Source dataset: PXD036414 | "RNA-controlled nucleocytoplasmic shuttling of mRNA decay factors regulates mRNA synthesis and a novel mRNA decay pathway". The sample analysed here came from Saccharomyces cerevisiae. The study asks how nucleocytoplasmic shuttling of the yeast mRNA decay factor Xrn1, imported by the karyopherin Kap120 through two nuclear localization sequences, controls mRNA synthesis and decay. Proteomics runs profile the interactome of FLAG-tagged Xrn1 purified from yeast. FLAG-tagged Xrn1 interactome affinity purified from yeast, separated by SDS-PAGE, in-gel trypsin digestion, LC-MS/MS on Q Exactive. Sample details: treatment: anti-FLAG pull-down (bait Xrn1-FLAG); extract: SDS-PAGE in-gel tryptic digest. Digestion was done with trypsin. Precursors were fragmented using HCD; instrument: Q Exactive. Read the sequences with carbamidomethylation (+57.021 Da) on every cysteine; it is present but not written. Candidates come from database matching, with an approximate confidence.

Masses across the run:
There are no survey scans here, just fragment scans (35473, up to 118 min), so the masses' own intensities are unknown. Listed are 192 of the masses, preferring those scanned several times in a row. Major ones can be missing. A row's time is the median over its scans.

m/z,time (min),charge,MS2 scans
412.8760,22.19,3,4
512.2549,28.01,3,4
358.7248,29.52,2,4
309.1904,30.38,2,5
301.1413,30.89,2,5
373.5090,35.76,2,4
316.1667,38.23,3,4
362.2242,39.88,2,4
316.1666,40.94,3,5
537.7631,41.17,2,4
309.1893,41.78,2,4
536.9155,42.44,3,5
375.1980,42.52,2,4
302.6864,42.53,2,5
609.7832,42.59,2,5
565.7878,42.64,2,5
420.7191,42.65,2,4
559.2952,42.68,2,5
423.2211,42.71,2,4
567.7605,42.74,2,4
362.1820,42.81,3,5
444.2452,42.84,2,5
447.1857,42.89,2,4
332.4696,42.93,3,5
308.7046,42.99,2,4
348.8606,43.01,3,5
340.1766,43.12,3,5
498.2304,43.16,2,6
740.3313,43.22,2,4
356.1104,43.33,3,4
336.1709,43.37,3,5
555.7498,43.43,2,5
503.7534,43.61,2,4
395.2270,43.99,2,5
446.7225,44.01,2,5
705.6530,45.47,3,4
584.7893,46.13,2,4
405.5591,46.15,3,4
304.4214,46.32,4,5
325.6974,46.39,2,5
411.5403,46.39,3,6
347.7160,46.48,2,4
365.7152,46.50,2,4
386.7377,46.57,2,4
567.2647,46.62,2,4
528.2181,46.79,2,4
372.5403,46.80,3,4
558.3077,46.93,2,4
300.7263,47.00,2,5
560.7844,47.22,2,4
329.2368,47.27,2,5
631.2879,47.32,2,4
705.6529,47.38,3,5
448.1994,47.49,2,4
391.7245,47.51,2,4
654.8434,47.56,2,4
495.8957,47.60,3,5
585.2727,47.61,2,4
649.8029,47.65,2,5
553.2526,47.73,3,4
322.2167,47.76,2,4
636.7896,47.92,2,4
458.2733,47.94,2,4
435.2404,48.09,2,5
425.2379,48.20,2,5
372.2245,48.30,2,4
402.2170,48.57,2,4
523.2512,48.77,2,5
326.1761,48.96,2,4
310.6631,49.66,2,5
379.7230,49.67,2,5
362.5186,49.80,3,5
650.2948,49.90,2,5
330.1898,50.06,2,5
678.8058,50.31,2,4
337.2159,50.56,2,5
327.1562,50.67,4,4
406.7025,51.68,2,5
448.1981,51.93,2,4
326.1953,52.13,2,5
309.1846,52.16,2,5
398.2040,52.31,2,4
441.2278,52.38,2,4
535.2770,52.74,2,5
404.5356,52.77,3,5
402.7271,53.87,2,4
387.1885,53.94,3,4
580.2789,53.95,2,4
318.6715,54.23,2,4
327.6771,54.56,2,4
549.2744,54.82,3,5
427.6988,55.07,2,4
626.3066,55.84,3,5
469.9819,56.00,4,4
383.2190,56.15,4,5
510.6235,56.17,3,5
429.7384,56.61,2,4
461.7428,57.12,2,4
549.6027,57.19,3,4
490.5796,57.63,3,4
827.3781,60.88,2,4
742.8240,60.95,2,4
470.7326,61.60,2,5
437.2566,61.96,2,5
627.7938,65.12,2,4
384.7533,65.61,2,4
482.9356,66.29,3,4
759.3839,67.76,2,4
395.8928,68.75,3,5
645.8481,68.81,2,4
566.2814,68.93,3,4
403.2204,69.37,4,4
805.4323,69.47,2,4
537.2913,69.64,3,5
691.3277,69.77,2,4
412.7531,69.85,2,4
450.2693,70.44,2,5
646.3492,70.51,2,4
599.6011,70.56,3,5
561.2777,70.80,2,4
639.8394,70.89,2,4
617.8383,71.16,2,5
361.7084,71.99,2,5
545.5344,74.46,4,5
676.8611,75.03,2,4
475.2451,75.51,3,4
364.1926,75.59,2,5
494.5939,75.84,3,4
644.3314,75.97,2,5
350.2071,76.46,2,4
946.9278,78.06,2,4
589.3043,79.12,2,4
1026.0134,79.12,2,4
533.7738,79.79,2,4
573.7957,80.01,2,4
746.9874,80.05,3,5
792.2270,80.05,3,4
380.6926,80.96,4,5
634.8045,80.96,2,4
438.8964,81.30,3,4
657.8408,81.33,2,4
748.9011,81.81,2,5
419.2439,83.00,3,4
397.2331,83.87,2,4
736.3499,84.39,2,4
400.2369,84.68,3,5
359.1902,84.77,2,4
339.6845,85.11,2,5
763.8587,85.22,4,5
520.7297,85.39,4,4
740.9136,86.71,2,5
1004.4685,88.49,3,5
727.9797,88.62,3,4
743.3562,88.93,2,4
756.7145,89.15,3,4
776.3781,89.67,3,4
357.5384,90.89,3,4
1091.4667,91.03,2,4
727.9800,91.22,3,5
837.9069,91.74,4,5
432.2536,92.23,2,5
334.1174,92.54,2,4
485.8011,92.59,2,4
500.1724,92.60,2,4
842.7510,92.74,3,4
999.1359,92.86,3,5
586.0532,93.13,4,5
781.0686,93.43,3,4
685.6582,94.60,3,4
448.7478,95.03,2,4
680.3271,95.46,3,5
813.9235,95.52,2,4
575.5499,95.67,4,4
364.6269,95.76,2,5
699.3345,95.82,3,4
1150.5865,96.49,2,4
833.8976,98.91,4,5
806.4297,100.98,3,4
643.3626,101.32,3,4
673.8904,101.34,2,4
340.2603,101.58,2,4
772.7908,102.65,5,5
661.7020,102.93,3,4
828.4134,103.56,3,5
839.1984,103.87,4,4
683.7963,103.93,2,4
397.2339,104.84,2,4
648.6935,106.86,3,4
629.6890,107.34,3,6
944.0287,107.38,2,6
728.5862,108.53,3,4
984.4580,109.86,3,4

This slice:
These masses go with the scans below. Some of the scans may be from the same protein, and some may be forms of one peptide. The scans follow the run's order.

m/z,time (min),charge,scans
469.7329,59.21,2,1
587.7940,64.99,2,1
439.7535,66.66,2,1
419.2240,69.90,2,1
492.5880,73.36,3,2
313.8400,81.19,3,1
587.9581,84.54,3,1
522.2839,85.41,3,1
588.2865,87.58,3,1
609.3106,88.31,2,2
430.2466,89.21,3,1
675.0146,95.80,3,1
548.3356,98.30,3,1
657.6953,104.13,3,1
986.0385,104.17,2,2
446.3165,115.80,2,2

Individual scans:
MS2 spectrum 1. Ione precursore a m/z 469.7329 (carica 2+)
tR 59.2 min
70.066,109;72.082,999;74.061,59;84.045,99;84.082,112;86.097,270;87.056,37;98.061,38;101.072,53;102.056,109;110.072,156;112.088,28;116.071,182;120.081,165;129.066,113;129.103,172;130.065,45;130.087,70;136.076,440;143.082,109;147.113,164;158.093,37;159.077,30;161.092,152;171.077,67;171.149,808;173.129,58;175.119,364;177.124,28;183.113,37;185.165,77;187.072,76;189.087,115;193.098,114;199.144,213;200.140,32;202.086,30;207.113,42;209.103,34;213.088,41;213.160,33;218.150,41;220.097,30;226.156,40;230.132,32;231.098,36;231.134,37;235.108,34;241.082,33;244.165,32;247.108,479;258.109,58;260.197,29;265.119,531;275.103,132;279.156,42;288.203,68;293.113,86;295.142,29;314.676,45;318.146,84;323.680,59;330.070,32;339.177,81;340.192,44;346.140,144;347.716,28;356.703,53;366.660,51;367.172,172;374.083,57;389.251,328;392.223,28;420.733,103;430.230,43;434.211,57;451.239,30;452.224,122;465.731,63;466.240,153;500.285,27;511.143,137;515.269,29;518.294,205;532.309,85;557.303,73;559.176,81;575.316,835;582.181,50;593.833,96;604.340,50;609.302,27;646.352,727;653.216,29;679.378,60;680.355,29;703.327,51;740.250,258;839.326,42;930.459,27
Best candidate: EYAGETLR, 0.99
From: U3 small nucleolar RNA-associated protein 22 (UTP22, P53254)
Annotation: Imm-T = 74.061; Imm-E-H2O = 84.045; Imm-L/I = 86.097; a1 = 102.056; Imm-R-NH3 = 112.088; Imm-Y = 136.076; y1-NH3 = 158.093; y1 = 175.119; int. AGE = 258.109; a2 = 265.119; b2-H2O = 275.103; y5-H2O^2 = 279.156; y2 = 288.203; b2 = 293.113; y6-H2O^2 = 314.676; y6^2 = 323.680; b3-H2O = 346.140; y3 = 389.251; y4-H2O = 500.285; y4 = 518.294; y5-H2O = 557.303; y5 = 575.316; y6 = 646.352

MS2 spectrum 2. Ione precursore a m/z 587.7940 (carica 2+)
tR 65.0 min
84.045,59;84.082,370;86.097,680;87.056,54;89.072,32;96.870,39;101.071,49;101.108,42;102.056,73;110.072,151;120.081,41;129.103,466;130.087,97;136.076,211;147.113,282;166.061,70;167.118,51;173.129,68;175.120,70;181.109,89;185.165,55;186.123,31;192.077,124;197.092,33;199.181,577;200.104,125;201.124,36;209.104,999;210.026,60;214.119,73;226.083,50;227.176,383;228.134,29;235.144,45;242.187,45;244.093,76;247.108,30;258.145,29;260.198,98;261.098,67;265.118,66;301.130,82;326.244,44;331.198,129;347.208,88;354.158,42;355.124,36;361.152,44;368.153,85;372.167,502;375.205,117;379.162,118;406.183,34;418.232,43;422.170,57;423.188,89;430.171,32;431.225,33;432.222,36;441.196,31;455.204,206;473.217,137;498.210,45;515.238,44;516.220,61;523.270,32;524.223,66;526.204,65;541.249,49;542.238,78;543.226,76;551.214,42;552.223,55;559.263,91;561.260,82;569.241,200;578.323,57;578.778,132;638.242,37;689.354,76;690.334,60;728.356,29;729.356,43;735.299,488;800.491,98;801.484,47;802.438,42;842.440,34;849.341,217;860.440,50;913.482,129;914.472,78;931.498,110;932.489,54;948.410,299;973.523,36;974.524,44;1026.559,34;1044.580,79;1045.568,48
Best candidate: LIVNPSECDK, 0.99
From: U3 small nucleolar RNA-associated protein 22 (UTP22, P53254)
Annotation: Imm-E-H2O = 84.045; Imm-K-NH3 = 84.082; Imm-L/I = 86.097; Imm-N = 87.056; Imm-K = 101.108; Imm-E = 102.056; y1-H2O = 129.103; y1-NH3 = 130.087; y1 = 147.113; a2 = 199.181; b2 = 227.176; b3 = 326.244; y6^2 = 368.153; y3 = 422.170; y4 = 551.214; y5 = 638.242; y6 = 735.299; y7 = 849.341; y8 = 948.410

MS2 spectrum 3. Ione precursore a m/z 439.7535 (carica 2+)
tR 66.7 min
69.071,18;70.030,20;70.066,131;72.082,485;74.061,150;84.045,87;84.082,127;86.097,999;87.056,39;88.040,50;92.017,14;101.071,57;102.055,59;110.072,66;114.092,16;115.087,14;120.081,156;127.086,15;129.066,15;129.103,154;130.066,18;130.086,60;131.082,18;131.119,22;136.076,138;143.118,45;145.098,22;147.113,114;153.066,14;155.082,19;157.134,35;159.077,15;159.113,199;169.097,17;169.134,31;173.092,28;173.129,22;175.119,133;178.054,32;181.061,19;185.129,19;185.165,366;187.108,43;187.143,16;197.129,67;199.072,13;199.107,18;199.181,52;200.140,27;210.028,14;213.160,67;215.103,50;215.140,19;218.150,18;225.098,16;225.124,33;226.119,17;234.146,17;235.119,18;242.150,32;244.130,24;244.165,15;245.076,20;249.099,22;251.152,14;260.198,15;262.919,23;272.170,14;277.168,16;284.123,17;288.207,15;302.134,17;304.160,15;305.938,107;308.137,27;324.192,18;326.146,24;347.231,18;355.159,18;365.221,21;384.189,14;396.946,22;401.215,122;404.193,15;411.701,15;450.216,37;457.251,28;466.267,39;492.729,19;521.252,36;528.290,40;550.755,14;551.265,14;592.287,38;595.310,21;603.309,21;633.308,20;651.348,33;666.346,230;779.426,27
Best candidate: VIAETFAK, 0.99
From: Oxalate--CoA ligase (PCS60, P38137)
Annotation: Imm-V = 72.082; Imm-T = 74.061; Imm-E-H2O = 84.045; Imm-K-NH3 = 84.082; Imm-L/I = 86.097; Imm-E = 102.055; Imm-F = 120.081; y1-H2O = 129.103; y1-NH3 = 130.086; y1 = 147.113; int. IA-CO = 157.134; int. IA = 185.129; a2 = 185.165; y2-H2O = 200.140; b2 = 213.160; y2 = 218.150; y4-NH3^2 = 225.124; int. AET-H2O = 284.123; int. AET = 302.134; y3 = 365.221; y4 = 466.267; y5 = 595.310; y6 = 666.346; y7 = 779.426

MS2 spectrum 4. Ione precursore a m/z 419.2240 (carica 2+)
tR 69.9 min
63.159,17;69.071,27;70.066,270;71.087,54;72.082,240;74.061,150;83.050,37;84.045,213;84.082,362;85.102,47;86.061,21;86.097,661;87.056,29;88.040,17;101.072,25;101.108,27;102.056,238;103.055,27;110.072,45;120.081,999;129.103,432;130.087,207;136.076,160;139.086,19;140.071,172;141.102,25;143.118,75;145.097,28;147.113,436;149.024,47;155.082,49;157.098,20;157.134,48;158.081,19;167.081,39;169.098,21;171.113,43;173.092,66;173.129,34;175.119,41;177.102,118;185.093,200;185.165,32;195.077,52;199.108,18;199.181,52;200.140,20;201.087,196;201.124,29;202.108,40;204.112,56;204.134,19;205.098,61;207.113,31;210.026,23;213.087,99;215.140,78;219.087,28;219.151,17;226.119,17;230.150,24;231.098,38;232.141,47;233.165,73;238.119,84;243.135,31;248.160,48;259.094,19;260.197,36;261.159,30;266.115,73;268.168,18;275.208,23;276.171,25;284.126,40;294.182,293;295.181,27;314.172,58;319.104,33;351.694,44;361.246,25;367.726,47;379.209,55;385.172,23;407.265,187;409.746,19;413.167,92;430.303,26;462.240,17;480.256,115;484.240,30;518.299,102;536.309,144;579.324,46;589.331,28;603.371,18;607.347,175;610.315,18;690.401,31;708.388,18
Best candidate: ETAELFK, 0.99
From: U3 small nucleolar RNA-associated protein 22 (UTP22, P53254)
Annotation: Imm-T = 74.061; Imm-E-H2O = 84.045; Imm-K-NH3 = 84.082; Imm-L/I = 86.097; Imm-K = 101.108; a1 = 102.056; Imm-F = 120.081; y1-H2O = 129.103; y1-NH3 = 130.087; int. TA-CO = 145.097; y1 = 147.113; int. TA-H2O = 155.082; int. TA = 173.092; int. AE = 201.087; b2-H2O = 213.087; int. EL-CO = 215.140; b2 = 231.098; int. LF-CO = 233.165; int. EL = 243.135; int. LF = 261.159; y2-H2O = 276.171; b3-H2O = 284.126; y2 = 294.182; int. AEL = 314.172; y3 = 407.265; b4-H2O = 413.167; y4-H2O = 518.299; y4 = 536.309; y5-H2O = 589.331; y5 = 607.347; y6 = 708.388

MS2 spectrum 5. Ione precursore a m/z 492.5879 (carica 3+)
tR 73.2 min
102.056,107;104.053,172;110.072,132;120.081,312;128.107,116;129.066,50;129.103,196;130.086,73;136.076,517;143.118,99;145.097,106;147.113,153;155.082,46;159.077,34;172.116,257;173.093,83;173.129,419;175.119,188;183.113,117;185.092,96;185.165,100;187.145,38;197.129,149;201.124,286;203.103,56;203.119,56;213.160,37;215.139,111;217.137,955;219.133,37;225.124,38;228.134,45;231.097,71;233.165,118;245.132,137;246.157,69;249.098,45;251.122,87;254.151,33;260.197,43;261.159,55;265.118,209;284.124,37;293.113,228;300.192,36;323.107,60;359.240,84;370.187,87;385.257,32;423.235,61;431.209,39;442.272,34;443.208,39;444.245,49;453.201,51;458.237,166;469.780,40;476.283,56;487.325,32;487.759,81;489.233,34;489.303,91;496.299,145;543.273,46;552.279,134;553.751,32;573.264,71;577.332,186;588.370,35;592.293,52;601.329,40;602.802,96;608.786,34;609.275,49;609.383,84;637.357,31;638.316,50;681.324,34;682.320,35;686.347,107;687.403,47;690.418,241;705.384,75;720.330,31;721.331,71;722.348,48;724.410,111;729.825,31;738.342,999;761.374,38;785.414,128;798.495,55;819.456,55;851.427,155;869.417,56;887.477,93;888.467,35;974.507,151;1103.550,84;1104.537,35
Best candidate: VTATESYDIHIAR, 0.99
From: U3 small nucleolar RNA-associated protein 22 (UTP22, P53254)
Annotation: Imm-E = 102.056; Imm-H = 110.072; Imm-Y = 136.076; a2 = 173.129; y1 = 175.119; b2-H2O = 183.113; b2 = 201.124; y2 = 246.157; b3-H2O = 254.151; y3 = 359.240; y7^2 = 444.245; y8^2 = 487.759; y4 = 496.299; y9-H2O^2 = 543.273; y9^2 = 552.279; y10^2 = 602.802; y5 = 609.383; y11^2 = 638.316; y6 = 724.410; y7 = 887.477; y8 = 974.507; y9 = 1103.550

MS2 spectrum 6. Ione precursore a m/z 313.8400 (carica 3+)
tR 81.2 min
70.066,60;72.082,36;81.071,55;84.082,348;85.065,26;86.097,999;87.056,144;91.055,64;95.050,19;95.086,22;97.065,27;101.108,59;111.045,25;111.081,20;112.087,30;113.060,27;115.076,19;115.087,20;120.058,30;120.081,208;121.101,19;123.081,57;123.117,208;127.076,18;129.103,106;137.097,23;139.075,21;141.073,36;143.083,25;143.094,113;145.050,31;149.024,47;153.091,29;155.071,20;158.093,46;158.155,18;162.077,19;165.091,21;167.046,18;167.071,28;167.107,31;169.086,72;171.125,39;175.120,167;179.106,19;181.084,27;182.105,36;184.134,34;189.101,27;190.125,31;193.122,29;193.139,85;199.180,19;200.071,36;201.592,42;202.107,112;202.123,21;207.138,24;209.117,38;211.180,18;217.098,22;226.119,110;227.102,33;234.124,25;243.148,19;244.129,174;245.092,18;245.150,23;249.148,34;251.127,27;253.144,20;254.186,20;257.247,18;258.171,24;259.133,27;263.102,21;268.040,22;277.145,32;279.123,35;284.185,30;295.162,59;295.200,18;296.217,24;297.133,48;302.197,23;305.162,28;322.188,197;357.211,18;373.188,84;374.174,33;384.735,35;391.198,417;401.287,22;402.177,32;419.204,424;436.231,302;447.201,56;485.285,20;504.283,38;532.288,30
Best candidate: KDFLNFR, 0.98
From: U3 small nucleolar RNA-associated protein 22 (UTP22, P53254)
Annotation: Imm-K-NH3 = 84.082; Imm-L/I = 86.097; Imm-N = 87.056; a1 = 101.108; Imm-R-NH3 = 112.087; Imm-F = 120.081; y1-NH3 = 158.093; y1 = 175.120; b2-H2O = 226.119; b2-NH3 = 227.102; b2 = 244.129; int. DF = 263.102; y2-NH3 = 305.162; y2 = 322.188; b3-H2O = 373.188; b3-NH3 = 374.174; b3 = 391.198; y3-NH3 = 419.204; y3 = 436.231; b4 = 504.283; y4-NH3 = 532.288

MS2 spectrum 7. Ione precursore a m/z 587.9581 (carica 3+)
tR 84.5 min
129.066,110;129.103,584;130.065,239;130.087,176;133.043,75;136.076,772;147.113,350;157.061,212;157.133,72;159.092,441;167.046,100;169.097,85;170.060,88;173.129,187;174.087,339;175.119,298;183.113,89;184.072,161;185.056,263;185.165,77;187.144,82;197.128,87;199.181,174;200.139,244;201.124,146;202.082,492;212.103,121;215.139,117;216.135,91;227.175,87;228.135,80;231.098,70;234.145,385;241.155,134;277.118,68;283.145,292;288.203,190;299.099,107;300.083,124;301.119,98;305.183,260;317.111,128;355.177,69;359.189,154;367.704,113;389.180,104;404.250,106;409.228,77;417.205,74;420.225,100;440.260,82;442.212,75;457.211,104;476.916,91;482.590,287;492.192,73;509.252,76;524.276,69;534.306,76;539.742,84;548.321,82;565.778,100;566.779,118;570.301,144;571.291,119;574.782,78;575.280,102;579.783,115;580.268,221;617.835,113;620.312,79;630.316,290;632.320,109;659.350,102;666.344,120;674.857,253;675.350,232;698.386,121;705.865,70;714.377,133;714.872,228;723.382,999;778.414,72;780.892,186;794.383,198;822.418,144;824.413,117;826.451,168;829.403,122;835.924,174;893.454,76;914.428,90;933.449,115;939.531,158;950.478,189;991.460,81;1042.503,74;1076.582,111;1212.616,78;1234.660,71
Best candidate: NSDPNGTHLQFFVASK, 0.99
From: U3 small nucleolar RNA-associated protein 22 (UTP22, P53254)
Annotation: y1-H2O = 129.103; y1-NH3 = 130.087; y1 = 147.113; a2 = 174.087; b2-H2O = 184.072; b2-NH3 = 185.056; b2 = 202.082; y2-H2O = 216.135; y2 = 234.145; b3-H2O = 299.099; b3-NH3 = 300.083; y3 = 305.183; b3 = 317.111; y4 = 404.250; y13^3 = 482.590; y11^2 = 617.835; int. PNGTHL = 620.312; y12-NH3^2 = 666.344; y12^2 = 674.857; y6 = 698.386; y13-H2O^2 = 714.377; y13-NH3^2 = 714.872; y13^2 = 723.382; y14^2 = 780.892; y15^2 = 824.413; y7 = 826.451; y8 = 939.531; y9 = 1076.582; y11 = 1234.660

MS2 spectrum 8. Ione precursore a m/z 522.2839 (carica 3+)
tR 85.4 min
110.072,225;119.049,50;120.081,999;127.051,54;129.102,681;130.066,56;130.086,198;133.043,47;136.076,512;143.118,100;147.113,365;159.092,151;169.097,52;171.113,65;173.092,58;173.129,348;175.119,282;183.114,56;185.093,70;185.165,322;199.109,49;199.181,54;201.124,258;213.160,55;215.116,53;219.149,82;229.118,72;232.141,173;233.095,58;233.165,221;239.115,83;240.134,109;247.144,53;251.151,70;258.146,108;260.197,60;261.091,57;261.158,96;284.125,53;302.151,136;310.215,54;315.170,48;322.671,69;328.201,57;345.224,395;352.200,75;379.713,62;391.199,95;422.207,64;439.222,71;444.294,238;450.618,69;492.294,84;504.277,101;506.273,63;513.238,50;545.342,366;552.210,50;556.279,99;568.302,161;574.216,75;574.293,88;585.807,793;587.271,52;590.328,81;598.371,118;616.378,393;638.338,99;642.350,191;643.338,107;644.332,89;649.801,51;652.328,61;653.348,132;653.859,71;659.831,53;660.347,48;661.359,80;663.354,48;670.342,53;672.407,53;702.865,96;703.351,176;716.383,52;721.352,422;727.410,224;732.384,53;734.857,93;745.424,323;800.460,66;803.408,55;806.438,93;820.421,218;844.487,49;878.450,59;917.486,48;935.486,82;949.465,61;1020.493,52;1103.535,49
Best candidate: KQTESFVEATVLGR, 0.99
From: U3 small nucleolar RNA-associated protein 22 (UTP22, P53254)
Annotation: b2-H2O^2 = 120.081; y1 = 175.119; y2-NH3 = 215.116; y2 = 232.141; b2-NH3 = 240.134; y3-NH3 = 328.201; y3 = 345.224; y4 = 444.294; y5 = 545.342; b5-H2O = 556.279; y6-H2O = 598.371; y6 = 616.378; b6 = 721.352; y7-H2O = 727.410; y7 = 745.424; b7 = 820.421; y8 = 844.487; b8 = 949.465; b9 = 1020.493; b10-H2O = 1103.535

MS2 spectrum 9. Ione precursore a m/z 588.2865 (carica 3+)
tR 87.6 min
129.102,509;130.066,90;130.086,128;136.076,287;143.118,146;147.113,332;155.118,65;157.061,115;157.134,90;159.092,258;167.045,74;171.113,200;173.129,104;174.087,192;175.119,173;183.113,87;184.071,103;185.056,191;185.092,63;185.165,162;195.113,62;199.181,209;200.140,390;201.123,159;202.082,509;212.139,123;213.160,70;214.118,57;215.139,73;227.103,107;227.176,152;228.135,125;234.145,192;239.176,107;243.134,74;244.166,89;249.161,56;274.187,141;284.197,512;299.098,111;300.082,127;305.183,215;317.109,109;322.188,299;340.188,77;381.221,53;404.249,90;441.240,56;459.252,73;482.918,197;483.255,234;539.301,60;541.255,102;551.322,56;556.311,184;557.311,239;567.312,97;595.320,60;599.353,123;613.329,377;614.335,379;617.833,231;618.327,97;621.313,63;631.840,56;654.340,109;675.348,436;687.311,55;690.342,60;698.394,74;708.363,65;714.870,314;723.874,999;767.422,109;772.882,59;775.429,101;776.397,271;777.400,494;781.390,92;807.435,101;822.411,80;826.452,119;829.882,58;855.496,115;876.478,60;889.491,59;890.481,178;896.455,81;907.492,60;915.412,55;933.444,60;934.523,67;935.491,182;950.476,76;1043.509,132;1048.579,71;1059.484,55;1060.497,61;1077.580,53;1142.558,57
Against scan 7, this peptide measures about 0.99 Da heavier. The peaks in common include that scan's b3, y1, y2, y3, y4, y6, y7 and y11^2. Moved by the same mass, divided by the ion's charge: scan 7's y12^2 to 675.348, y13^2 to 723.874, y13^3 to 482.918, y14^2 to 781.390.
Best candidate: NSDPN(+0.98)GTHLQFFVASK, 0.75
From: U3 small nucleolar RNA-associated protein 22 (UTP22, P53254), if the peptide is right
Annotation: y1-H2O = 129.102; y1-NH3 = 130.086; y1 = 147.113; a2 = 174.087; b2-H2O = 184.071; b2-NH3 = 185.056; b2 = 202.082; y2 = 234.145; b3-H2O = 299.098; b3-NH3 = 300.082; y3 = 305.183; b3 = 317.109; y4 = 404.249; y13^3 = 482.918; y13^3 iso1 = 483.255; y5 = 551.322; y11^2 = 617.833; y12^2 = 675.348; y6 = 698.394; y13-H2O^2 = 714.870; y13^2 = 723.874; y14-NH3^2 = 772.882; y14^2 = 781.390; y7 = 826.452

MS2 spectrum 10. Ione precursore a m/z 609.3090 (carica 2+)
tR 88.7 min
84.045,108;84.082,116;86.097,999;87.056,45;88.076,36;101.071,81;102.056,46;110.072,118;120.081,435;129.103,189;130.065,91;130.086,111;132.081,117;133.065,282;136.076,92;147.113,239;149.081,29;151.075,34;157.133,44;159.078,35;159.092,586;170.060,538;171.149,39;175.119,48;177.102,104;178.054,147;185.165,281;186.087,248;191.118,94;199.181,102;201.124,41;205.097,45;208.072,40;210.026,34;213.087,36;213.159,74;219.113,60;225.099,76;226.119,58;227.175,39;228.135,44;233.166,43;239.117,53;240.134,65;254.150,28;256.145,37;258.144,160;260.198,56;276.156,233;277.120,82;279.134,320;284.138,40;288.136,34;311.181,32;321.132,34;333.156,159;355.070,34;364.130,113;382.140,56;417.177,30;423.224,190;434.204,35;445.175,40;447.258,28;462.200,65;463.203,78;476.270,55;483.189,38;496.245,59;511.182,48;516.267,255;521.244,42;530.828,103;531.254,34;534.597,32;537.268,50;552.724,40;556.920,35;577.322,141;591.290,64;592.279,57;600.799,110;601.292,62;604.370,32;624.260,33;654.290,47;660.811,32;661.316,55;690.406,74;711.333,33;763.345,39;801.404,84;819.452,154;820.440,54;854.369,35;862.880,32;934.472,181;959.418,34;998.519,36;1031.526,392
Best candidate: WPDEITSLEK, 0.99
From: U3 small nucleolar RNA-associated protein 22 (UTP22, P53254)
Annotation: Imm-E-H2O = 84.045; Imm-K-NH3 = 84.082; Imm-L/I = 86.097; Imm-E = 102.056; y1-H2O = 129.103; y1-NH3 = 130.086; y1 = 147.113; Imm-W = 159.092; a2 = 256.145; y2-H2O = 258.144; y2 = 276.156; b2 = 284.138; y4 = 476.270; y9^2 = 516.267; y5 = 577.322; parent-NH3^2 = 600.799; y6 = 690.406; y7 = 819.452; y8 = 934.472; y9 = 1031.526

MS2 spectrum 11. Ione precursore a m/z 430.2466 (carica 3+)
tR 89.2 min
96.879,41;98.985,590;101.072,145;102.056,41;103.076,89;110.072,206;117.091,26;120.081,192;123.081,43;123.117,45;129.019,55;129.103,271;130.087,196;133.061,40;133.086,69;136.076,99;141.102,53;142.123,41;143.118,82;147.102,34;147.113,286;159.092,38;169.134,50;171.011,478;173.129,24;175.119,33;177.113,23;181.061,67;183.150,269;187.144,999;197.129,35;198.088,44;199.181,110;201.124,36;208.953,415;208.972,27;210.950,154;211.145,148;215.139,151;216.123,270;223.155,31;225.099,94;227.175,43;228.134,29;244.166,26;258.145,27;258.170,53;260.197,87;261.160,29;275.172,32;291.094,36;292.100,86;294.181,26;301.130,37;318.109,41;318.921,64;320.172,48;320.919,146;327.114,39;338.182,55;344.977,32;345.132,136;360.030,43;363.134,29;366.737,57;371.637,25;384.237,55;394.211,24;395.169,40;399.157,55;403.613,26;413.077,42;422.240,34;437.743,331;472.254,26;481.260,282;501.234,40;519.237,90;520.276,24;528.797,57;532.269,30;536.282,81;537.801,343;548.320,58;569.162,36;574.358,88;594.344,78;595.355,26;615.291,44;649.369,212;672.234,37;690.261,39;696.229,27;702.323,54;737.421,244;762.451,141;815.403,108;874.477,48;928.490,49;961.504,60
Best candidate: TLLSHYSNLLK, 0.99
From: Vacuolar protein sorting-associated protein 35 (VPS35, P34110)
Annotation: Imm-H = 110.072; y1-H2O = 129.103; y1-NH3 = 130.087; Imm-Y = 136.076; y1 = 147.113; y3^2 = 187.144; b2-H2O = 197.129; b2 = 215.139; y4^2 = 244.166; y2 = 260.197; int. LSH-H2O = 320.172; int. LSH = 338.182; y7^2 = 437.743; y8-H2O^2 = 472.254; y8^2 = 481.260; y9-H2O^2 = 528.797; y9^2 = 537.801; y5 = 574.358; y10^2 = 594.344; y6 = 737.421; y7 = 874.477; y8 = 961.504

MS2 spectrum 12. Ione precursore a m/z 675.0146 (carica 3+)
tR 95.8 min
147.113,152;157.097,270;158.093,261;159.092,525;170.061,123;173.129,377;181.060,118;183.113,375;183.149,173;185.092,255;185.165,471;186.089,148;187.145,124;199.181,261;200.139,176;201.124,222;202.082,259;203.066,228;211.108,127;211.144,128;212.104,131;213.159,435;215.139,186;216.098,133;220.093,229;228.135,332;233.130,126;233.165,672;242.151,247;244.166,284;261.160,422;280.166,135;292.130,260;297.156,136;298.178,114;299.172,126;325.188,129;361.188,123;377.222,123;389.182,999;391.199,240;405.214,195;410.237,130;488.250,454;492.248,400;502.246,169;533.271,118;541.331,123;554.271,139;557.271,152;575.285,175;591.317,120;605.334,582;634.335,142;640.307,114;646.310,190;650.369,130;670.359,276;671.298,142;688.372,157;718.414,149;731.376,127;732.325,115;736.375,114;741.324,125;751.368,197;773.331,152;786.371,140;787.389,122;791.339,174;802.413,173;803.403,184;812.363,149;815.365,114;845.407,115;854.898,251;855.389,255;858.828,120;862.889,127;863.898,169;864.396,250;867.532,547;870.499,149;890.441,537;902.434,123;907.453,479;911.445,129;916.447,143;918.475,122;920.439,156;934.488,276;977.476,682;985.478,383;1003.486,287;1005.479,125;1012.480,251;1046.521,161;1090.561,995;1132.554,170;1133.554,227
Best candidate: AGIYQPNGSSIDTLLTM(+15.99)PK via the M+1 peak, 0.85
From: U3 small nucleolar RNA-associated protein 22 (UTP22, P53254)
Annotation: y1 = 147.113; b3 = 242.151; y2 = 244.166; y3 = 391.199; b4 = 405.214; y7^2 = 410.237; y4 = 492.248; b5 = 533.271; y5-CH4SO = 541.331; y5 = 605.334; y6 = 718.414; y14-H2O^2 = 736.375; y8-CH4SO = 870.499; y8 = 934.488

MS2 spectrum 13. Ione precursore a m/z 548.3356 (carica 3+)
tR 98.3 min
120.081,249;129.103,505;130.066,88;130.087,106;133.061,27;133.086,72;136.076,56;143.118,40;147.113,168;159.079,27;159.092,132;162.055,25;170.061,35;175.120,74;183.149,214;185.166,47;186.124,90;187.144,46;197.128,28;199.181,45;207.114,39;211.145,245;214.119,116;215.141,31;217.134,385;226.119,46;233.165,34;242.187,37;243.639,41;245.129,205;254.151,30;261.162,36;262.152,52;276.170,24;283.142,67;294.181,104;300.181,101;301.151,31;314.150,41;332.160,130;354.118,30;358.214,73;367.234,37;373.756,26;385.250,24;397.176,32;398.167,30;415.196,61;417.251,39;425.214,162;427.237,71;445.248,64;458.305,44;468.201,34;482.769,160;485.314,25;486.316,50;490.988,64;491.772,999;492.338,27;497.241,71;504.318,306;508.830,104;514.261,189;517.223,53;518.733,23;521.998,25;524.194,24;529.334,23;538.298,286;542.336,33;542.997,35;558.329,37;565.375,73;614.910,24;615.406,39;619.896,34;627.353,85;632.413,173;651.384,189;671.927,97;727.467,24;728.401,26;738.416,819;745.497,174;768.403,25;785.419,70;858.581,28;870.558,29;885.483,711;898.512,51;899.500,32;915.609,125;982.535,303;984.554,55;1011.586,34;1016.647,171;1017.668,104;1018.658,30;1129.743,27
Best candidate: GDKNVITGLIKPLFK, 0.99
From: U3 small nucleolar RNA-associated protein 22 (UTP22, P53254)
Annotation: Imm-F = 120.081; y1-H2O = 129.103; y1-NH3 = 130.087; y1 = 147.113; y2-H2O = 276.170; b3-H2O = 283.142; y2 = 294.181; b3 = 301.151; b4-H2O = 397.176; b4-NH3 = 398.167; b4 = 415.196; y8^2 = 458.305; y13^3 = 490.988; b5-NH3 = 497.241; y4 = 504.318; y9^2 = 508.830; b5 = 514.261; parent-H2O^3 = 542.336; y10^2 = 565.375; y11^2 = 614.910; b6 = 627.353; y5 = 632.413; y12^2 = 671.927; y13-NH3^2 = 727.467; b7 = 728.401; y6 = 745.497; b8-NH3 = 768.403; b8 = 785.419; y7 = 858.581; b9 = 898.512; y8 = 915.609; b10 = 1011.586; y9 = 1016.647; y10 = 1129.743
Likely co-fragmented peptide: IPFSILYSR (2+, m/z 548.31): y1 = 175.120; b2 = 211.145; y2 = 262.152; b3 = 358.214; y3 = 425.214; b4 = 445.248; y4 = 538.298; b5 = 558.329; y5 = 651.384; y6 = 738.416; y7 = 885.483; y8 = 982.535

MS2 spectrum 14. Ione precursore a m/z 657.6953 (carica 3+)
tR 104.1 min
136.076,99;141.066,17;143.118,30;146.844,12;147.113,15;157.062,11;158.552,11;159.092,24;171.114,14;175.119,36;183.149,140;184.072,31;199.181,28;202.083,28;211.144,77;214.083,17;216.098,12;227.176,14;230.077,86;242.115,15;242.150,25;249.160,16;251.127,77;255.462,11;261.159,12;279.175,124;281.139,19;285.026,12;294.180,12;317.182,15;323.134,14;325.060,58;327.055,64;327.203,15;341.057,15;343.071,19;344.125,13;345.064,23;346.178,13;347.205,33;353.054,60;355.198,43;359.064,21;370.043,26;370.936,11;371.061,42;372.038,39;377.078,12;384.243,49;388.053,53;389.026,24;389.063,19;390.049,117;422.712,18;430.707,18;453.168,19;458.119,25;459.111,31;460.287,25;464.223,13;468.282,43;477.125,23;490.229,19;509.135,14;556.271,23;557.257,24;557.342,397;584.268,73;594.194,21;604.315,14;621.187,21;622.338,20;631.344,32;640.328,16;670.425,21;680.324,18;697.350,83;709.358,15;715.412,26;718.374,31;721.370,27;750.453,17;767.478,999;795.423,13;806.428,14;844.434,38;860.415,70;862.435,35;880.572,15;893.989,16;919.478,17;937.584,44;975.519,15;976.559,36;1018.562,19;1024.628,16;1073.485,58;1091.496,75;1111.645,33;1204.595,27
Best candidate: NDPSGILYSSGIPLPIATR, 0.90
From: U3 small nucleolar RNA-associated protein 22 (UTP22, P53254)
Annotation: Imm-Y = 136.076; int. GI-CO = 143.118; int. GI = 171.114; y1 = 175.119; int. IP-CO = 183.149; int. IL-CO = 199.181; a2 = 202.083; int. IP = 211.144; int. IL = 227.176; b2 = 230.077; int. PSG = 242.115; y5^2 = 279.175; y6-NH3^2 = 327.203; y3 = 347.205; int. PSGI = 355.198; y7^2 = 384.243; y4 = 460.287; int. PSGIL = 468.282; a6 = 556.271; y5 = 557.342; b6 = 584.268; int. PSGILY = 631.344; y6 = 670.425; b7-NH3 = 680.324; b7 = 697.350; y7-NH3 = 750.453; y7 = 767.478; b8 = 860.415; y9 = 937.584; b11-H2O = 1073.485; b11 = 1091.496; y11 = 1111.645; b12 = 1204.595

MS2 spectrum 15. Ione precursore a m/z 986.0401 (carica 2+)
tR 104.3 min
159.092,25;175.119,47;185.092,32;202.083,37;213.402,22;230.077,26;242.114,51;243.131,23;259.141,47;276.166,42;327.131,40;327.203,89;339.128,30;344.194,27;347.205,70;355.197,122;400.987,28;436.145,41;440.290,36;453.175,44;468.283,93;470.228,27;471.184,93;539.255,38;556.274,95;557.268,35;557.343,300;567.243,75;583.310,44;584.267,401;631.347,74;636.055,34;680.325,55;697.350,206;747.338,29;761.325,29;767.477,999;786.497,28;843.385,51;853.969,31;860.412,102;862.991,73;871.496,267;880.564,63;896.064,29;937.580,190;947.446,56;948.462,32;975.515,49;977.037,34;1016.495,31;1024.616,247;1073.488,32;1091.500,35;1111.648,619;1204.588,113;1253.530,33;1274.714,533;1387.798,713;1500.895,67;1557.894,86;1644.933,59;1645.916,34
The same neutral mass as scan 14, at another charge and at about the same time. The peaks in common include scan 14's b11, b12, y1, y3, y5, y7, y9 and y11.
Best candidate: NDPSGILYSSGIPLPIATR, 0.90
From: U3 small nucleolar RNA-associated protein 22 (UTP22, P53254)
Annotation: y1 = 175.119; int. PS = 185.092; a2 = 202.083; b2 = 230.077; int. PSG = 242.114; y2-NH3 = 259.141; y2 = 276.166; b3 = 327.131; y3 = 347.205; int. PSGI = 355.197; b5-H2O = 453.175; int. PSGIL = 468.283; b5 = 471.184; a6 = 556.274; y5 = 557.343; b6-NH3 = 567.243; b6 = 584.267; int. PSGILY = 631.347; b7-NH3 = 680.325; b7 = 697.350; y7 = 767.477; b8-NH3 = 843.385; b8 = 860.412; y17-NH3^2 = 862.991; y17^2 = 871.496; y8 = 880.564; y9 = 937.580; b9 = 947.446; parent-H2O^2 = 977.037; y10 = 1024.616; b11-H2O = 1073.488; b11 = 1091.500; y11 = 1111.648; b12 = 1204.588; y12 = 1274.714; y13 = 1387.798; y14 = 1500.895; y15 = 1557.894; y16 = 1644.933

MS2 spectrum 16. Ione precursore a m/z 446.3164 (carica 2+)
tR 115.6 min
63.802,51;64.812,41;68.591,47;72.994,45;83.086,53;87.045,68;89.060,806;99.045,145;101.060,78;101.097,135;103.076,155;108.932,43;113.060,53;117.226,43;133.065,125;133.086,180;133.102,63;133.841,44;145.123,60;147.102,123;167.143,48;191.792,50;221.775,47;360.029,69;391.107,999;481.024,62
Best candidate: no reliable match

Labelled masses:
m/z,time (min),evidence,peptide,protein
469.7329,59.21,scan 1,EYAGETLR,UTP22
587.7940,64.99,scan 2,LIVNPSECDK,UTP22
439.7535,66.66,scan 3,VIAETFAK,PCS60
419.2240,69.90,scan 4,ETAELFK,UTP22
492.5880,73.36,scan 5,VTATESYDIHIAR,UTP22
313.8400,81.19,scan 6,KDFLNFR,UTP22
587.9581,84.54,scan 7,NSDPNGTHLQFFVASK,UTP22
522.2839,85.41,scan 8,KQTESFVEATVLGR,UTP22
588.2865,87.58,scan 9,NSDPN(+0.98)GTHLQFFVASK (uncertain),"UTP22, if the peptide is right"
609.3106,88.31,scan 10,WPDEITSLEK,UTP22
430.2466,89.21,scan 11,TLLSHYSNLLK,VPS35
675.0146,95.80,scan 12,AGIYQPNGSSIDTLLTM(+15.99)PK via the M+1 peak,UTP22
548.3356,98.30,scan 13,GDKNVITGLIKPLFK,UTP22
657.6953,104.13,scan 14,NDPSGILYSSGIPLPIATR,UTP22
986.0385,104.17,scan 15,NDPSGILYSSGIPLPIATR,UTP22
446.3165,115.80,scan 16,unlabelled,-

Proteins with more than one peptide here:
- Scans 1, 2, 4, 5, 6, 7, 8, 10, 12, 13, 14 and 15: 11 peptides of U3 small nucleolar RNA-associated protein 22 (UTP22, P53254). These scans cover residues 80-99, 193-211, 217-223, 354-367, 490-497, 617-626, 792-801, 1029-1063 and 1177-1191 of its 1237 residues. Scan 9 may belong here too.